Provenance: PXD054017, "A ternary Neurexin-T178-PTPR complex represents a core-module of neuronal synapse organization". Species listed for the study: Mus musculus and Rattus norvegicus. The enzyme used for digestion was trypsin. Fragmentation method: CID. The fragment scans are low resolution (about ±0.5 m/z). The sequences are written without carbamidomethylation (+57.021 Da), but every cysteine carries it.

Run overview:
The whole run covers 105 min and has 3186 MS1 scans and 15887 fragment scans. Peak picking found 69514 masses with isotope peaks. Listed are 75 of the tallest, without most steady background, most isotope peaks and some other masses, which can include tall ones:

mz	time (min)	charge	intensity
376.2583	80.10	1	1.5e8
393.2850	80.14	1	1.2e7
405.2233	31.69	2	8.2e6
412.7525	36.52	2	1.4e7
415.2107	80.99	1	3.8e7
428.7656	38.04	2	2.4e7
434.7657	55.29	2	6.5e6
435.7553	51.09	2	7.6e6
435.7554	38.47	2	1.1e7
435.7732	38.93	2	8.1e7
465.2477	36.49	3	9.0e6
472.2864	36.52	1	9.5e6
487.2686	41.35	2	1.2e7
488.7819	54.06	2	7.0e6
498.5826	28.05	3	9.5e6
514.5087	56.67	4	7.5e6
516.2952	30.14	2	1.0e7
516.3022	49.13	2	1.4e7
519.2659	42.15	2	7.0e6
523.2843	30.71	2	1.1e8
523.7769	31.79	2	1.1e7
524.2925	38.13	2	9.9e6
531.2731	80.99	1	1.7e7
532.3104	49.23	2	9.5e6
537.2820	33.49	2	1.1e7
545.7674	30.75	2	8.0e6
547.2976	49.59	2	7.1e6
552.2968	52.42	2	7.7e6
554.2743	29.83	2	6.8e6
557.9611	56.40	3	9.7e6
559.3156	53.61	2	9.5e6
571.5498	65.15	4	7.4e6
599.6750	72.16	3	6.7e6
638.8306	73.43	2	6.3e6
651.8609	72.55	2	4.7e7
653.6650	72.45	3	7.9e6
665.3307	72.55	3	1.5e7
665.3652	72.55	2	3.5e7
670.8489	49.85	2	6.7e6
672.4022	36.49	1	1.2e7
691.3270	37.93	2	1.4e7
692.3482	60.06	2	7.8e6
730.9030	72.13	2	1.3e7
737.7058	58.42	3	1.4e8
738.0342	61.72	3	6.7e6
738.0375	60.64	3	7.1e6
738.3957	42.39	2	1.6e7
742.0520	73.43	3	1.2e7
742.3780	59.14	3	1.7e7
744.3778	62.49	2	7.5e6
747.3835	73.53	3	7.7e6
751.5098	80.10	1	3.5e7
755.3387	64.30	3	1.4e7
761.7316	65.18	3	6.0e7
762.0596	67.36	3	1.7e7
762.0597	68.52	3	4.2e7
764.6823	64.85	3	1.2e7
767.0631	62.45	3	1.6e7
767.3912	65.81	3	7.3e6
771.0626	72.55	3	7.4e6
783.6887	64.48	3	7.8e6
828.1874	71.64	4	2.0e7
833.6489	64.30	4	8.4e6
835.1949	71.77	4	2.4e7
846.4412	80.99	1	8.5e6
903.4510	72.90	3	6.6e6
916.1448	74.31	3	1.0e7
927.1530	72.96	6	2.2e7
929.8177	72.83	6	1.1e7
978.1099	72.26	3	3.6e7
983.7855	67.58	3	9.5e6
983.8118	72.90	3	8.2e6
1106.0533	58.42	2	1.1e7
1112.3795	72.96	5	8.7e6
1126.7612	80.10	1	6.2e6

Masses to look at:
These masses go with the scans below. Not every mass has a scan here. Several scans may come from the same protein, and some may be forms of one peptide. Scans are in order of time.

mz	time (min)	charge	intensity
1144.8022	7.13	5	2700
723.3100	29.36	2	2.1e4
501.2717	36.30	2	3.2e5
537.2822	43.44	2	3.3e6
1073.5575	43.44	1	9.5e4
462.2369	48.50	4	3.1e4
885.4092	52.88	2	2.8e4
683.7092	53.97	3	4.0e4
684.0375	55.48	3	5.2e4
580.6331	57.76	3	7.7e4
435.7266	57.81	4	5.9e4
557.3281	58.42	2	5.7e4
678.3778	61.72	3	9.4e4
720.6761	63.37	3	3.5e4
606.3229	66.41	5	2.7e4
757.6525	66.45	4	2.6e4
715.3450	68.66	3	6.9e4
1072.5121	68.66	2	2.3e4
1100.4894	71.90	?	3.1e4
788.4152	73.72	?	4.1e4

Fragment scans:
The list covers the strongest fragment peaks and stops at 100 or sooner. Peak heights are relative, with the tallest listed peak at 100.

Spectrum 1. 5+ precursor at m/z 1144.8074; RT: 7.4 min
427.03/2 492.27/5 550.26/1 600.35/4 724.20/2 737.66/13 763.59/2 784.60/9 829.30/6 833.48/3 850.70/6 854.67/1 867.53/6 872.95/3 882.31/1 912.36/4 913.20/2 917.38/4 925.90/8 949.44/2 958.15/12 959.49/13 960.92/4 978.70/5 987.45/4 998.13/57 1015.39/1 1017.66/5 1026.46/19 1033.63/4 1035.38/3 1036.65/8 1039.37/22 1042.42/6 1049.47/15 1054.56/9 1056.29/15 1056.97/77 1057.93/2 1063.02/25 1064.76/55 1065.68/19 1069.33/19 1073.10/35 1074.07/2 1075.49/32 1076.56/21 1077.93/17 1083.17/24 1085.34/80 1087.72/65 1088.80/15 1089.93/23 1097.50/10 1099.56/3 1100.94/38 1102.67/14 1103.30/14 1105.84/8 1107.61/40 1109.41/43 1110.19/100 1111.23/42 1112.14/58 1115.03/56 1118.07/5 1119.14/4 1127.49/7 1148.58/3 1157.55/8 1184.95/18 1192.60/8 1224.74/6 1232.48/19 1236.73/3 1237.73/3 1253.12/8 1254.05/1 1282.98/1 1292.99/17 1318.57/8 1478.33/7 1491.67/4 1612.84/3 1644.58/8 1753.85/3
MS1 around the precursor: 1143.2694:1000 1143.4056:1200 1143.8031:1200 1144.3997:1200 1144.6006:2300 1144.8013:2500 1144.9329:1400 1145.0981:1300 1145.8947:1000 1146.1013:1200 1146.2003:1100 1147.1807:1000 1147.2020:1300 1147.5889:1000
Assigned peaks: none made
Candidate peptides: no reliable match

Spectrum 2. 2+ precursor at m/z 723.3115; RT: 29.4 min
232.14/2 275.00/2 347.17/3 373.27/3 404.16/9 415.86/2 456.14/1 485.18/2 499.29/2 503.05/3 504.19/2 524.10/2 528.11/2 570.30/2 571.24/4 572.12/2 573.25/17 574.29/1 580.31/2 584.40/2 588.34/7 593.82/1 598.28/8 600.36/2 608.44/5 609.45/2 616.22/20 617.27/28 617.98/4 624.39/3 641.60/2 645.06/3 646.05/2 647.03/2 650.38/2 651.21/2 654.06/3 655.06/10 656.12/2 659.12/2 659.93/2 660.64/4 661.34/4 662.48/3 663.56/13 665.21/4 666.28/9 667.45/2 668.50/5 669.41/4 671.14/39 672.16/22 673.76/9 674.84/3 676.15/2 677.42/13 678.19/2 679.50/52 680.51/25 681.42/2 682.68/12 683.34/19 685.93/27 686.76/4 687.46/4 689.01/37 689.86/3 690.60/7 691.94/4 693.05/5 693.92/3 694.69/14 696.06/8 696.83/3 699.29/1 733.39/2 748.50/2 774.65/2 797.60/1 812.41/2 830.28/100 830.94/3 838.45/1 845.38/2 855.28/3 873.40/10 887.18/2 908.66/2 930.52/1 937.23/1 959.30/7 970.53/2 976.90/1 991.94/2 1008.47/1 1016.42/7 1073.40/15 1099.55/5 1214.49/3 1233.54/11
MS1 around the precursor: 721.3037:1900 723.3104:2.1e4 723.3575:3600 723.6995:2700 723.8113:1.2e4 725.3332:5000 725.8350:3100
Assigned peaks:
347.17 → y3 +N[+0.9840]GR
573.25 → y5 +PE
830.28 → y7 +PC
959.30 → y8 +E
1016.42 → y9 +G
1073.40 → y10 +G
1233.54 → y11 +C
617.27 → y11(2+)
673.76 → y12(2+) +L
373.27 → b3 +VLC
616.22 → b6 +GGE
873.40 → b8 +PC
1099.55 → b10 +PE
1214.49 → b11 +N[+0.9840]
812.41 → y7-H2O
598.28 → b6-H2O
855.28 → b8-H2O
574.29 → y5+i
Candidate peptides:
  VLCGGEPCPEN[+0.9840]GR - secure
Protein: Membrane-associated guanylate kinase, WW and PDZ domain-containing protein 2 (Magi2, Q9WVQ1)

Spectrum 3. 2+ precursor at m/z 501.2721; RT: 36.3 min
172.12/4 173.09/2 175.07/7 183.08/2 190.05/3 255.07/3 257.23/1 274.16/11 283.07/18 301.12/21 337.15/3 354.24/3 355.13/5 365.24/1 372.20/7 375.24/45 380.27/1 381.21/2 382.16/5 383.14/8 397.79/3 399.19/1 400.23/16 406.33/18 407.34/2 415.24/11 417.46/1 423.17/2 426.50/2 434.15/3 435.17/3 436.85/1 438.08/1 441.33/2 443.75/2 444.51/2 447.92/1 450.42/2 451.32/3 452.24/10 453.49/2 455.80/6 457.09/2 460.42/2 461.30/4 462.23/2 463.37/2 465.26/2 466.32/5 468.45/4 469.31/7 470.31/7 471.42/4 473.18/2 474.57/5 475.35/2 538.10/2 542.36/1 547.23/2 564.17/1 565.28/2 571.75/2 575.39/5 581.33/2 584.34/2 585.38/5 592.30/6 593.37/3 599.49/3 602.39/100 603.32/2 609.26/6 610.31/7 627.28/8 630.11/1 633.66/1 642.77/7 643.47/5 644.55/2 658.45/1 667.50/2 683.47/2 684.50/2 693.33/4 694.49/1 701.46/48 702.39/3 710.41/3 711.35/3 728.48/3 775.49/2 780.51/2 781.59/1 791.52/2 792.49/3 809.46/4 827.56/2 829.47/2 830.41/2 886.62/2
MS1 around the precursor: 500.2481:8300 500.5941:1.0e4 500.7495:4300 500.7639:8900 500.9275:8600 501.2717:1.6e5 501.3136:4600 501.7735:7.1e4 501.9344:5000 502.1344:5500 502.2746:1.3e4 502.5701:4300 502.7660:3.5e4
Assigned peaks:
175.07 → y1 +R
274.16 → y2 +V
375.24 → y3 +T
602.39 → y5 +NL
701.46 → y6 +V
829.47 → y7 +Q
415.24 → y7(2+)
301.12 → b3 +N[+0.9840]GQ
400.23 → b4 +V
627.28 → b6 +NL
728.48 → b7 +T
827.56 → b8 +V
470.31 → y4-H2O
584.34 → y5-H2O
585.38 → y5-NH3
406.33 → y7-H2O(2+)
283.07 → b3-H2O
382.16 → b4-H2O
383.14 → b4-NH3
609.26 → b6-H2O
610.31 → b6-NH3
710.41 → b7-H2O
711.35 → b7-NH3
809.46 → b8-H2O
372.20 → a4
603.32 → y5+i
702.39 → y6+i
830.41 → y7+i
Candidate peptides:
  N[+0.9840]GQVNLTVR - secure
Protein: Membrane-associated guanylate kinase, WW and PDZ domain-containing protein 2 (Magi2, Q9WVQ1)

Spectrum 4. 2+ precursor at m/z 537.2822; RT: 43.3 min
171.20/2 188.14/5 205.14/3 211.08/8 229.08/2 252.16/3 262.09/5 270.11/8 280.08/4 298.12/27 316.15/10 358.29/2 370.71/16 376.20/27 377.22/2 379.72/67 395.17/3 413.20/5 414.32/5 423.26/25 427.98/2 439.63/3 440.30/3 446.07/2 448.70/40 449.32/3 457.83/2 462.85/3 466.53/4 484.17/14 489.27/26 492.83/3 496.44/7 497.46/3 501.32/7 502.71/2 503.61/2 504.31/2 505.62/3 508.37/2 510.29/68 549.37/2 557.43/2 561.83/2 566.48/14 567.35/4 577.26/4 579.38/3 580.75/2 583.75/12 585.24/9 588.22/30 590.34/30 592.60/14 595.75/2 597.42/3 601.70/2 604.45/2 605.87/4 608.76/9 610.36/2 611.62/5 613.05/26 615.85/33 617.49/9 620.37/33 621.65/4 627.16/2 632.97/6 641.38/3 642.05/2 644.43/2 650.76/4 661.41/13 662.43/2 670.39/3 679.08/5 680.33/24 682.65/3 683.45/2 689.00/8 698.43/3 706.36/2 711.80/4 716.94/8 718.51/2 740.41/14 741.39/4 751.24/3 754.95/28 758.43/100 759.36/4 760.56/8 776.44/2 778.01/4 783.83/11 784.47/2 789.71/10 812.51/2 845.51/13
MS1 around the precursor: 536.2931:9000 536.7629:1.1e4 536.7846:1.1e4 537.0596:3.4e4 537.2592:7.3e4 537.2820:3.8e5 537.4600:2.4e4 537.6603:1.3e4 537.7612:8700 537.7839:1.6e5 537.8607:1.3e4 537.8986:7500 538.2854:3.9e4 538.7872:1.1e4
Assigned peaks:
262.09 → y2 +SR
376.20 → y3 +N
489.27 → y4 +L
590.34 → y5 +T
661.41 → y6 +A
758.43 → y7 +P
379.72 → y7(2+)
845.51 → y8 +S
423.26 → y8(2+)
229.08 → b2 +LN[+0.9840]
316.15 → b3 +S
413.20 → b4 +P
484.17 → b5 +A
585.24 → b6 +T
698.43 → b7 +L
740.41 → y7-H2O
211.08 → b2-H2O
298.12 → b3-H2O
395.17 → b4-H2O
680.33 → b7-H2O
670.39 → a7
784.47 → a8
377.22 → y3+i
662.43 → y6+i
759.36 → y7+i
Candidate peptides:
  LN[+0.9840]SPATLNSR - secure
Protein: Cationic trypsin-3 (Try3, P08426, Rattus norvegicus)

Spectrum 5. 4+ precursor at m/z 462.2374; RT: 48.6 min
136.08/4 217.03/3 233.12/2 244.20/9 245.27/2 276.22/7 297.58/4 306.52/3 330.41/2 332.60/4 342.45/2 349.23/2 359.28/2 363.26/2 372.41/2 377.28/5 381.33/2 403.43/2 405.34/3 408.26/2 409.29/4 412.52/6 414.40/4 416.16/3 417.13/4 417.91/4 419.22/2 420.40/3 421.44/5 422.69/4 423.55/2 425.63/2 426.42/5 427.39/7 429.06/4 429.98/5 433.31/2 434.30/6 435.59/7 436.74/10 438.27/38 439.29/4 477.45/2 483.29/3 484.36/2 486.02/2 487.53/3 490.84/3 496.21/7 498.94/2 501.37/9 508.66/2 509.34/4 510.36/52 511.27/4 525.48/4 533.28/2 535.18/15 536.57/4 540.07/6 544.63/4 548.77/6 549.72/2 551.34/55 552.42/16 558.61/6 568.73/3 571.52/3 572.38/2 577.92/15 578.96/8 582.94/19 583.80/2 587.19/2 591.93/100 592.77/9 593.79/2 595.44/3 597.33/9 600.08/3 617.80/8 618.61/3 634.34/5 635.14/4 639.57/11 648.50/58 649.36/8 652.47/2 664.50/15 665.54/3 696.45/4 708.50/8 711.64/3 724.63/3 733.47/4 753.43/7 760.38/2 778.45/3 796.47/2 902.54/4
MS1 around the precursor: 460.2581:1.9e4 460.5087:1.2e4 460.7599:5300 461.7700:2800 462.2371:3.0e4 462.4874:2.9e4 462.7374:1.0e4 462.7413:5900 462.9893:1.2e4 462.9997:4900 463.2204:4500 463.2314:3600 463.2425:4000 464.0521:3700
Assigned peaks:
244.20 → y2 +PK
381.33 → y3 +H
438.27 → y4 +G
551.34 → y5 +L
664.50 → y6 +L
617.80 → y10(2+)
436.74 → b8(2+)
510.36 → b9(2+) +F
591.93 → b10(2+) +Y
648.50 → b11(2+) +L
535.18 → b14(3+) +LGH
501.37 → b9-H2O(2+)
582.94 → b10-H2O(2+)
639.57 → b11-H2O(2+)
136.08 → Y immonium
439.29 → y4+i
552.42 → y5+i
665.54 → y6+i
Candidate peptides:
  SDKHGSPYFYLLGHPK - secure
Protein: Membrane-associated guanylate kinase, WW and PDZ domain-containing protein 2 (Magi2, Q9WVQ1)

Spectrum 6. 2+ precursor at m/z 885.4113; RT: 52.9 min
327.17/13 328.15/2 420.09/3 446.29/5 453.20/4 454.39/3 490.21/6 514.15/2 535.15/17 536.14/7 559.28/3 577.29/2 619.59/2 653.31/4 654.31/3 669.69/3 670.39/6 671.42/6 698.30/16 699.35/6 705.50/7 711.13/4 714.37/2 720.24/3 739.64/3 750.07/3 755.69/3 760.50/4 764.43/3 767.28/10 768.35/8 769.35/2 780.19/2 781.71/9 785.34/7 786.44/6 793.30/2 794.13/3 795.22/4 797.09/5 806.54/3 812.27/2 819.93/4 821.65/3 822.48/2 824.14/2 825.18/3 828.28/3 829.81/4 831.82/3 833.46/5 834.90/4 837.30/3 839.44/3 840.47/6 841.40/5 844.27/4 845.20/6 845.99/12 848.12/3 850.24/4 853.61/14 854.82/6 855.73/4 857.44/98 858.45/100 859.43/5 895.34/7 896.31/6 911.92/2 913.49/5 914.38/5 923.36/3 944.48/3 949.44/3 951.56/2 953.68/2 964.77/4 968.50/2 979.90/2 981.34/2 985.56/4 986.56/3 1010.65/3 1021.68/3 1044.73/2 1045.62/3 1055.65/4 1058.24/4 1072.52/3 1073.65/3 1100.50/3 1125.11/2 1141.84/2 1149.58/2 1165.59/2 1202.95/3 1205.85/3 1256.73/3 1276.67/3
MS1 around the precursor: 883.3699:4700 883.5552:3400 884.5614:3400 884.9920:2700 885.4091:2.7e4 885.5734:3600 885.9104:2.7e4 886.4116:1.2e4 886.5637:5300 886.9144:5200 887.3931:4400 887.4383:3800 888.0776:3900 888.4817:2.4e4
Assigned peaks:
453.20 → y3 +DYR
760.50 → y6 +PPL
857.44 → y7 +P
985.56 → y8 +Q
1072.52 → y9 +S
781.71 → y14(2+)
535.15 → b6
698.30 → b7 +Y
785.34 → b8 +S
913.49 → b9 +Q
767.28 → b8-H2O
895.34 → b9-H2O
536.14 → b6+i
699.35 → b7+i
986.56 → y8+i
Candidate peptides:
  [-17.0265]-QPPGGDYSQPPPLDYR - secure
Protein: Membrane-associated guanylate kinase, WW and PDZ domain-containing protein 2 (Magi2, Q9WVQ1)

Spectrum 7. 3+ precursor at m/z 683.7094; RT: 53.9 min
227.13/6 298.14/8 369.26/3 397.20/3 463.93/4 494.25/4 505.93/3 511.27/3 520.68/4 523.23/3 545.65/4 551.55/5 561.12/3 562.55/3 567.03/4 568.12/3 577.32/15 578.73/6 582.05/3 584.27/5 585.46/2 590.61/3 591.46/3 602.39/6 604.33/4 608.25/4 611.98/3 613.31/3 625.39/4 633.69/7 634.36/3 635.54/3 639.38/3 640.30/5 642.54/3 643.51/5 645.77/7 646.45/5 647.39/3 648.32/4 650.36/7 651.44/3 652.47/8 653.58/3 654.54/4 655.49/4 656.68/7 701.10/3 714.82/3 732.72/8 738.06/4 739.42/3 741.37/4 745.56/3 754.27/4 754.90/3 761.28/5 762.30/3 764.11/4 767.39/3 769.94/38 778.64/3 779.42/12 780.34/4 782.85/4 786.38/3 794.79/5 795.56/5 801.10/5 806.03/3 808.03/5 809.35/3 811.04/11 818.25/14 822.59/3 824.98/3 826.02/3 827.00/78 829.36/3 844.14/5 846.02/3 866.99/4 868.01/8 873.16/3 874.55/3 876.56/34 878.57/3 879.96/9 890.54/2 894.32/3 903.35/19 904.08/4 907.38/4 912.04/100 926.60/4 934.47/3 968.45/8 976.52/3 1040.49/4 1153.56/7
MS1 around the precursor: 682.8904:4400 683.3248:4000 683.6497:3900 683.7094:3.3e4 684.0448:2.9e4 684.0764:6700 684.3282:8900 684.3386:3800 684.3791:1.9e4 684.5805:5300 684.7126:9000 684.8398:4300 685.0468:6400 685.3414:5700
Assigned peaks:
779.42 → y7
1040.49 → y9 +NM[+15.9949]
1153.56 → y10 +I
577.32 → y10(2+)
769.94 → y14(2+)
827.00 → y15(2+) +N
876.56 → y16(2+) +V
912.04 → y17(2+) +A
227.13 → b2 +IL
298.14 → b3 +A
397.20 → b4 +V
511.27 → b5 +N
732.72 → y13-H2O(2+) or y13-NH3(2+)
818.25 → y15-H2O(2+) or y15-NH3(2+)
903.35 → y17-H2O(2+) or y17-NH3(2+)
780.34 → y7+i
Candidate peptides:
  ILAVNGQSIINM[+15.9949]PHADIVK - secure
Protein: Membrane-associated guanylate kinase, WW and PDZ domain-containing protein 2 (Magi2, Q9WVQ1)

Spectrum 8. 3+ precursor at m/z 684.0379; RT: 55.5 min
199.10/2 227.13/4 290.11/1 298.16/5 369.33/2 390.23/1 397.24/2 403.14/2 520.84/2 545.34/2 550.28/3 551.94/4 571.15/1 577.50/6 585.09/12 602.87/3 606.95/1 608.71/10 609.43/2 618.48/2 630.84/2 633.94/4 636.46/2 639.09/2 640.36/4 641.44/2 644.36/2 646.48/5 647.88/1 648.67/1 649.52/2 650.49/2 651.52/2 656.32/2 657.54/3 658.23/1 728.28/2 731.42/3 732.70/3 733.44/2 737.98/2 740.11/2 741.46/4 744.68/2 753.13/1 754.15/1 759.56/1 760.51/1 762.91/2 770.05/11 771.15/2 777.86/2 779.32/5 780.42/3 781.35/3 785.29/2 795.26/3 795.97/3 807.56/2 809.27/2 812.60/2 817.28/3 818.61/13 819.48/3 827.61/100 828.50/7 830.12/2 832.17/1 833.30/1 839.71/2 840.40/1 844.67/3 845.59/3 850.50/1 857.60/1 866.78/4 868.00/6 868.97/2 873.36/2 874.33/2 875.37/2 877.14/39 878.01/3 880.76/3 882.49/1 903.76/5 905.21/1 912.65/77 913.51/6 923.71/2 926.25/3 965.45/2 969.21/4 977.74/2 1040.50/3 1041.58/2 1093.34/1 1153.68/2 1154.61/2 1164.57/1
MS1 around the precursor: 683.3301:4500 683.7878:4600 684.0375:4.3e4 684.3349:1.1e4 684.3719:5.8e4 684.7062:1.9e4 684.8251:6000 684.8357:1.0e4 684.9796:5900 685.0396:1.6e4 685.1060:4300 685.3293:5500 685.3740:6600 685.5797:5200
Against scan 7, this peptide measures about 0.99 Da heavier. The peaks in common include that scan's b2, b3, y7, y9, y10(2+) and y14(2+).
Assigned peaks:
779.32 → y7
1040.50 → y9 +NM[+15.9949]
520.84 → y9(2+)
577.50 → y10(2+) +I
633.94 → y11(2+) +I
741.46 → y13(2+) +QS
770.05 → y14(2+) +G
827.61 → y15(2+) +N[+0.9840]
877.14 → y16(2+) +V
585.09 → y16(3+)
912.65 → y17(2+) +A
608.71 → y17(3+)
969.21 → y18(2+) +L
227.13 → b2 +IL
298.16 → b3 +A
818.61 → y15-H2O(2+)
780.42 → y7+i
1041.58 → y9+i
Candidate peptides:
  ILAVN[+0.9840]GQSIINM[+15.9949]PHADIVK - probable
Protein: Membrane-associated guanylate kinase, WW and PDZ domain-containing protein 2 (Magi2, Q9WVQ1)

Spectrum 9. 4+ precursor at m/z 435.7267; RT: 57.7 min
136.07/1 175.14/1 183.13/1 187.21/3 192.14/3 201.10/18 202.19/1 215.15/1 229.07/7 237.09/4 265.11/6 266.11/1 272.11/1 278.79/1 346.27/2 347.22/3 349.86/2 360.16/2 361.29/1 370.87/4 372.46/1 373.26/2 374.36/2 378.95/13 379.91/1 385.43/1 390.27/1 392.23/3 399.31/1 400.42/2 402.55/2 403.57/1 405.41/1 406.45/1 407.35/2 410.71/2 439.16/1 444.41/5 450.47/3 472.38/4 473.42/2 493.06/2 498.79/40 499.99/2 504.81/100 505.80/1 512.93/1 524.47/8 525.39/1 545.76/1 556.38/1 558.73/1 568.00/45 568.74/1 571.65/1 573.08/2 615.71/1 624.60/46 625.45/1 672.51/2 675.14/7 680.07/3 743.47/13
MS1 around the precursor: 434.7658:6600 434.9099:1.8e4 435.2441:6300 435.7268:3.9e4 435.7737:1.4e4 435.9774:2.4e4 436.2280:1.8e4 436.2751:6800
Assigned peaks:
370.87 → y6(2+)
524.47 → y9(2+) +GLH
568.00 → y10(2+) +S
378.95 → y10(3+)
624.60 → y11(2+) +L
504.81 → y13(3+) +YT
229.07 → b2 +DL
392.23 → b3 +Y
493.06 → b4 +T
498.79 → y13-H2O(3+)
201.10 → a2
Candidate peptides:
  DLYTLSGLHPSPFHR - secure
Protein: Isoform 2 of Phospholipid phosphatase-related protein type 2 (Plppr2, Q8VCY8-2) (or a close relative)

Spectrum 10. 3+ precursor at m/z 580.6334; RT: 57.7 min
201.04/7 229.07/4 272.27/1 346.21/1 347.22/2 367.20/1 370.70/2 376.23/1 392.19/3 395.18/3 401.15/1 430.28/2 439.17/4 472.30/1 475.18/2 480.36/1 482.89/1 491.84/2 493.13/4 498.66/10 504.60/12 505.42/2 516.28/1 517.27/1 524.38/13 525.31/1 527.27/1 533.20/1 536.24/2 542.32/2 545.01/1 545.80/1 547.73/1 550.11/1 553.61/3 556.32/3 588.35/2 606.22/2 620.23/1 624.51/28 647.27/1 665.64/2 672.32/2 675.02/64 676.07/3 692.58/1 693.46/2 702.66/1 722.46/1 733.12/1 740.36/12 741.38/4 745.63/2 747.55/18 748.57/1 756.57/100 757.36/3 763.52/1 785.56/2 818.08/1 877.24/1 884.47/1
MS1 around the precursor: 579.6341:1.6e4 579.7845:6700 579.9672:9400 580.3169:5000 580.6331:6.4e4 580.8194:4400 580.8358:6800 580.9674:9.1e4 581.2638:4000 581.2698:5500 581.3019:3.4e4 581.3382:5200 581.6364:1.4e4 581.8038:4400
The same neutral mass as scan 9, in a different charge state and at about the same time. Shared peaks include scan 9's b2, b3, b4, y6(2+), y9(2+), y11(2+) and y13(3+).
Assigned peaks:
556.32 → y4
740.36 → y6 +PS
370.70 → y6(2+)
439.17 → y7(2+) +H
524.38 → y9(2+) +GL
624.51 → y11(2+) +LS
675.02 → y12(2+) +T
756.57 → y13(2+) +Y
504.60 → y13(3+)
229.07 → b2 +DL
392.19 → b3 +Y
493.13 → b4 +T
430.28 → y7-H2O(2+)
747.55 → y13-H2O(2+)
498.66 → y13-H2O(3+)
475.18 → b4-H2O
588.35 → b5-H2O
491.84 → b9-H2O(2+)
201.04 → a2
741.38 → y6+i
Candidate peptides:
  DLYTLSGLHPSPFHR - secure
Protein: Isoform 2 of Phospholipid phosphatase-related protein type 2 (Plppr2, Q8VCY8-2) (or a close relative)

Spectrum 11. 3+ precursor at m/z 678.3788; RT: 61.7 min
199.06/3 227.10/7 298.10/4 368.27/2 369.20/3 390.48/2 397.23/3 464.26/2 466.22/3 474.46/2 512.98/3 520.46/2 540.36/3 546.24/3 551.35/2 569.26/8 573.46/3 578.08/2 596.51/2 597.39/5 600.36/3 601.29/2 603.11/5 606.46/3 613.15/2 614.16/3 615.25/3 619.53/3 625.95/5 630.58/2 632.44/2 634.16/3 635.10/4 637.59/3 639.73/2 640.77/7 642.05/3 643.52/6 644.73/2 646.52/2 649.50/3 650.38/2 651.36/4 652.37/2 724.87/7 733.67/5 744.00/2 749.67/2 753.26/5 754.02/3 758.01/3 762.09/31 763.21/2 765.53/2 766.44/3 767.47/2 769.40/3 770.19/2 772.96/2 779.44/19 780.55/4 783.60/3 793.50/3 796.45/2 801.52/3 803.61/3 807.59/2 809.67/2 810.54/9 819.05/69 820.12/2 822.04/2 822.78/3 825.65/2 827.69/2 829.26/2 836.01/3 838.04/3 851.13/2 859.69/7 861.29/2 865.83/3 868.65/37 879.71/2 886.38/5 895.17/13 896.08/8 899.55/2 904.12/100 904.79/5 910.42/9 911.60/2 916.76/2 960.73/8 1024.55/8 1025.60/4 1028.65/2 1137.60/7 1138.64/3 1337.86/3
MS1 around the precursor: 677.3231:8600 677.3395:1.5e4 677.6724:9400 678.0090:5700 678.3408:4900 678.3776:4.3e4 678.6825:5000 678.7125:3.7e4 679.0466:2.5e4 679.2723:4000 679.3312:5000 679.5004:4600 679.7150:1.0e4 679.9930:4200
Against scan 7, the neutral mass is about 15.99 Da lighter. Recurring here: scan 7's b2, b3, b4 and y7. Shifted by that mass, divided by the ion's charge: that scan's y9 to 1024.55, y10 to 1137.60, y10(2+) to 569.26, y14(2+) to 762.09, y15(2+) to 819.05.
Assigned peaks:
779.44 → y7
910.42 → y8 +M
1024.55 → y9 +N
1137.60 → y10 +I
569.26 → y10(2+)
625.95 → y11(2+) +I
762.09 → y14(2+) +GQS
819.05 → y15(2+) +N
868.65 → y16(2+) +V
904.12 → y17(2+) +A
960.73 → y18(2+) +L
227.10 → b2 +IL
298.10 → b3 +A
397.23 → b4 +V
911.60 → y8+i
1025.60 → y9+i
1138.64 → y10+i
Candidate peptides:
  ILAVNGQSIINMPHADIVK - secure
Protein: Membrane-associated guanylate kinase, WW and PDZ domain-containing protein 2 (Magi2, Q9WVQ1)

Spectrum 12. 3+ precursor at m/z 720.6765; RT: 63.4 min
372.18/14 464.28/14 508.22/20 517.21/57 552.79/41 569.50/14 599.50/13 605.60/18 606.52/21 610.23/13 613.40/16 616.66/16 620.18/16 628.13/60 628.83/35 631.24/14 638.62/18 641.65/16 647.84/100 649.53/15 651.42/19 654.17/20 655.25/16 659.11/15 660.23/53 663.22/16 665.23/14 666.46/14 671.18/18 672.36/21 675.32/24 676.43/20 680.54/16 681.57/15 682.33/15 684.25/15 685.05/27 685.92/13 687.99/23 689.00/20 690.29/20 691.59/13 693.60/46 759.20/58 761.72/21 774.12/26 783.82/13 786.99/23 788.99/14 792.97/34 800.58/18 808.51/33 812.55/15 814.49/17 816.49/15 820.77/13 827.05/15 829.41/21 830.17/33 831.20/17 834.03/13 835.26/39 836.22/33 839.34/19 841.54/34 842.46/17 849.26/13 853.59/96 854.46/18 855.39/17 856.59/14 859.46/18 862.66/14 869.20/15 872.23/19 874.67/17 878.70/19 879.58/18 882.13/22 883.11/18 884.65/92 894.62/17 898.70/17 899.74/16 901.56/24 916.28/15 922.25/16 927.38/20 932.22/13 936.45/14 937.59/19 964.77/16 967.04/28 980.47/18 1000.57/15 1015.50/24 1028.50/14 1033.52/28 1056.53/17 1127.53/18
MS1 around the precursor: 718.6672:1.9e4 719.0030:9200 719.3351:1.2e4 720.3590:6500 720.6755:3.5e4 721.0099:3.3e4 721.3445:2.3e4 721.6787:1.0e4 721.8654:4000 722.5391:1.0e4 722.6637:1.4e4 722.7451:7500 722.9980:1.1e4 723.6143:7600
Assigned peaks:
835.26 → y7
936.45 → y8 +T
1033.52 → y9 +P
517.21 → y9(2+)
552.79 → y10(2+) +A
660.23 → y12(2+) +SQ
980.47 → y17(2+)
841.54 → b7
1056.53 → b9 +SQ
1127.53 → b10 +A
842.46 → b7+i
Candidate peptides:
  LSPWEDLSQAPTM[+15.9949]DSPLEK - secure
Protein: Isoform 2 of Phospholipid phosphatase-related protein type 2 (Plppr2, Q8VCY8-2) (or a close relative)

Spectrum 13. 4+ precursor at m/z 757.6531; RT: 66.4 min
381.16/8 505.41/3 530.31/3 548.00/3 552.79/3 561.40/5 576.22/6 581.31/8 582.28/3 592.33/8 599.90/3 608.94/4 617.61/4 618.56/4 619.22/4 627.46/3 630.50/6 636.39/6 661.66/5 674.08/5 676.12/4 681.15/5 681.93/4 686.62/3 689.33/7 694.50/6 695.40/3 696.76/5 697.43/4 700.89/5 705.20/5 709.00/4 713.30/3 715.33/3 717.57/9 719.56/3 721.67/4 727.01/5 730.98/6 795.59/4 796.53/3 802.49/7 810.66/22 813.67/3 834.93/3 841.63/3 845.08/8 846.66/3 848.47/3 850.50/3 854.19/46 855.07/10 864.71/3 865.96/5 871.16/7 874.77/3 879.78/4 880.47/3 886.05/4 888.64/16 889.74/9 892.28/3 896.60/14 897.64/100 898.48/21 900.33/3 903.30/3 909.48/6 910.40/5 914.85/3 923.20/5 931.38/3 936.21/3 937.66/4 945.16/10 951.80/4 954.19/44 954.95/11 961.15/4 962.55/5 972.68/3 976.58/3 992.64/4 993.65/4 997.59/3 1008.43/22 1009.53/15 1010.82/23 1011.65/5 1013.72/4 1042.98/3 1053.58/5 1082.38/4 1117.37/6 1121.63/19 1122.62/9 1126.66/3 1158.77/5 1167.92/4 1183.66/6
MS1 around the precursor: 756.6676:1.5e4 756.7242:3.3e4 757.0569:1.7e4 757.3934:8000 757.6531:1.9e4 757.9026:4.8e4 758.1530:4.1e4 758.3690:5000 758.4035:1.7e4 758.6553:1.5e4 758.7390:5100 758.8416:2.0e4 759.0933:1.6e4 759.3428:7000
Assigned peaks:
381.16 → y3 +PHK
581.31 → y5 +TV
810.66 → y15(2+)
854.19 → y16(2+) +S
897.64 → y17(2+) +S
954.19 → y18(2+) +I
1010.82 → y19(2+) +I
909.48 → b8
1008.43 → b9 +V
1121.63 → b10 +I
896.60 → b16(2+)
848.47 → y8-H2O
888.64 → y17-H2O(2+)
945.16 → b17(2+) or y18-H2O(2+)
582.28 → y5+i
1122.62 → b10+i
Candidate peptides:
  KENEGFGFVIISSLNRPESGATITVPHK - secure
Protein: Membrane-associated guanylate kinase, WW and PDZ domain-containing protein 2 (Magi2, Q9WVQ1)

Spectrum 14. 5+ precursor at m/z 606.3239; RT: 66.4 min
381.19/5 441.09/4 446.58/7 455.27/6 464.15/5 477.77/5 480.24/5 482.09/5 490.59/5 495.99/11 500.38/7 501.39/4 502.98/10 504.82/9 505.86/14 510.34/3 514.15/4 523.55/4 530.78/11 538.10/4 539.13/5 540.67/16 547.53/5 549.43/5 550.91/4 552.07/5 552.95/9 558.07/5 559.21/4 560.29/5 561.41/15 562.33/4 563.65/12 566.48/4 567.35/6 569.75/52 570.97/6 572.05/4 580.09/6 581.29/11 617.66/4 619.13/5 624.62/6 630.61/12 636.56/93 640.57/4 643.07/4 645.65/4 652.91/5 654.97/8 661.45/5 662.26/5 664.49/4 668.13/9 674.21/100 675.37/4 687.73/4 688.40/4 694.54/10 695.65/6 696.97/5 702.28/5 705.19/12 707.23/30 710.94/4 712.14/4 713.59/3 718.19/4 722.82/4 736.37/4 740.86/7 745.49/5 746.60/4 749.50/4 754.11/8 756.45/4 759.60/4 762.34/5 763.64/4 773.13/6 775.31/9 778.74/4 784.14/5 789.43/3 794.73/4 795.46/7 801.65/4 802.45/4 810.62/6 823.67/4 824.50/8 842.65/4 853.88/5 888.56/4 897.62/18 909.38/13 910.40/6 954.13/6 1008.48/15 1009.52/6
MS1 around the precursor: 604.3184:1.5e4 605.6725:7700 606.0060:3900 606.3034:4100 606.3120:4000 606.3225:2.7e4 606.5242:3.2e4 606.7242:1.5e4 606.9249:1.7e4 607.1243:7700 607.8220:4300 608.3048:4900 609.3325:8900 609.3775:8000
Same neutral mass as scan 13, in a different charge state and at about the same time. The peaks in common include that scan's b8, b9, y3, y5 and y17(2+).
Assigned peaks:
381.19 → y3 +PHK
480.24 → y4 +V
581.29 → y5 +T
694.54 → y6 +I
795.46 → y7 +T
505.86 → y10(2+) +SGA
502.98 → y14(3+)
540.67 → y15(3+) +L
569.75 → y16(3+) +S
897.62 → y17(2+) +S
636.56 → y18(3+) +I
674.21 → y19(3+) +I
707.23 → y20(3+) +V
775.31 → y22(3+) +GF
705.19 → b6
762.34 → b7 +G
909.38 → b8 +F
1008.48 → b9 +V
504.82 → b9(2+)
561.41 → b10(2+) +I
910.40 → b8+i
Candidate peptides:
  KENEGFGFVIISSLNRPESGATITVPHK - secure
Protein: Membrane-associated guanylate kinase, WW and PDZ domain-containing protein 2 (Magi2, Q9WVQ1)

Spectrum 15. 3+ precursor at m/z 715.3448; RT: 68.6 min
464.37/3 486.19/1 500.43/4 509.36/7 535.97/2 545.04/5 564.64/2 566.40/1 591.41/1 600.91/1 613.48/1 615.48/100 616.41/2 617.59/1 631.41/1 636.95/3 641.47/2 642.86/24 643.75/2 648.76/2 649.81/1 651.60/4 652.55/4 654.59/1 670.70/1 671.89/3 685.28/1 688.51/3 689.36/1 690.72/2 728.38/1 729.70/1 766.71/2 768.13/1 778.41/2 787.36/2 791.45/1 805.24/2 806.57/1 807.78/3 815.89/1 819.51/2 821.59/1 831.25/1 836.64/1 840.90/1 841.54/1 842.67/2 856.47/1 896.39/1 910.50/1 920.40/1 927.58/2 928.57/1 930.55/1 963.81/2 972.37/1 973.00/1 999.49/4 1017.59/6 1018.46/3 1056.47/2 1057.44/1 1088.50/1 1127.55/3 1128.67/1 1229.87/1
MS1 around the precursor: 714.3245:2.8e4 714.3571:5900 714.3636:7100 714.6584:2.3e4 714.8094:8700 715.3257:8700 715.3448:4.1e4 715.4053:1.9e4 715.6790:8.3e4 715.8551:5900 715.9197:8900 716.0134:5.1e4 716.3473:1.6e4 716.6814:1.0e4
Against scan 12, the neutral mass is about 16.00 Da lighter. Shared peaks include that scan's b10. Shifted by that mass, divided by the ion's charge: scan 12's y9 to 1017.59, y9(2+) to 509.36, y10(2+) to 545.04, y12(2+) to 652.55.
Assigned peaks:
688.51 → y6
1017.59 → y9 +PTM
509.36 → y9(2+)
545.04 → y10(2+) +A
652.55 → y12(2+) +SQ
1127.55 → b10
564.64 → b10(2+)
500.43 → y9-H2O(2+)
642.86 → y12-H2O(2+) or y17-H2O(3+)
689.36 → y6+i
1018.46 → y9+i
1128.67 → b10+i
Candidate peptides:
  LSPWEDLSQAPTMDSPLEK - secure
Protein: Isoform 2 of Phospholipid phosphatase-related protein type 2 (Plppr2, Q8VCY8-2) (or a close relative)

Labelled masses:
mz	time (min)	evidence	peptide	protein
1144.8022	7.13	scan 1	not assigned	-
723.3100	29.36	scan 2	VLCGGEPCPEN[+0.9840]GR	Magi2
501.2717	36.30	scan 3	N[+0.9840]GQVNLTVR	Magi2
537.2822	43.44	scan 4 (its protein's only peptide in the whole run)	LN[+0.9840]SPATLNSR	Try3 (rests on one peptide)
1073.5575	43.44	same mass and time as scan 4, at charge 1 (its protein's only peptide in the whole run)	LN[+0.9840]SPATLNSR	Try3 (rests on one peptide)
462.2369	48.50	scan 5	SDKHGSPYFYLLGHPK	Magi2
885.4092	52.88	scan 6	[-17.0265]-QPPGGDYSQPPPLDYR	Magi2
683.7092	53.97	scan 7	ILAVNGQSIINM[+15.9949]PHADIVK	Magi2
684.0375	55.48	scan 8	ILAVN[+0.9840]GQSIINM[+15.9949]PHADIVK	Magi2
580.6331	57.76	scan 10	DLYTLSGLHPSPFHR	Plppr2 (or a close relative)
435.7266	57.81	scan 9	DLYTLSGLHPSPFHR	Plppr2 (or a close relative)
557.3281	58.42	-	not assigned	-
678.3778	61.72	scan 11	ILAVNGQSIINMPHADIVK	Magi2
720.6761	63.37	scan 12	LSPWEDLSQAPTM[+15.9949]DSPLEK	Plppr2 (or a close relative)
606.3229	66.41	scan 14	KENEGFGFVIISSLNRPESGATITVPHK	Magi2
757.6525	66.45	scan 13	KENEGFGFVIISSLNRPESGATITVPHK	Magi2
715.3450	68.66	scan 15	LSPWEDLSQAPTMDSPLEK	Plppr2 (or a close relative)
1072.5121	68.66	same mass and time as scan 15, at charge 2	LSPWEDLSQAPTMDSPLEK	Plppr2 (or a close relative)
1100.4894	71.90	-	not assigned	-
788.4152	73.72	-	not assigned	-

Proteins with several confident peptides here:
- Scans 2, 3, 5, 6, 7, 8, 11, 13 and 14: 6 peptides of Membrane-associated guanylate kinase, WW and PDZ domain-containing protein 2 (Magi2, Q9WVQ1). These scans cover residues 850-858, 861-873, 925-952, 974-992, 1100-1115 and 1240-1255 of its 1275 residues.
- Scans 9, 10, 12 and 15: 2 peptides of Isoform 2 of Phospholipid phosphatase-related protein type 2 (Plppr2, Q8VCY8-2). These scans cover residues 298-316 and 423-437 of its 452 residues. Each could also come from a close relative.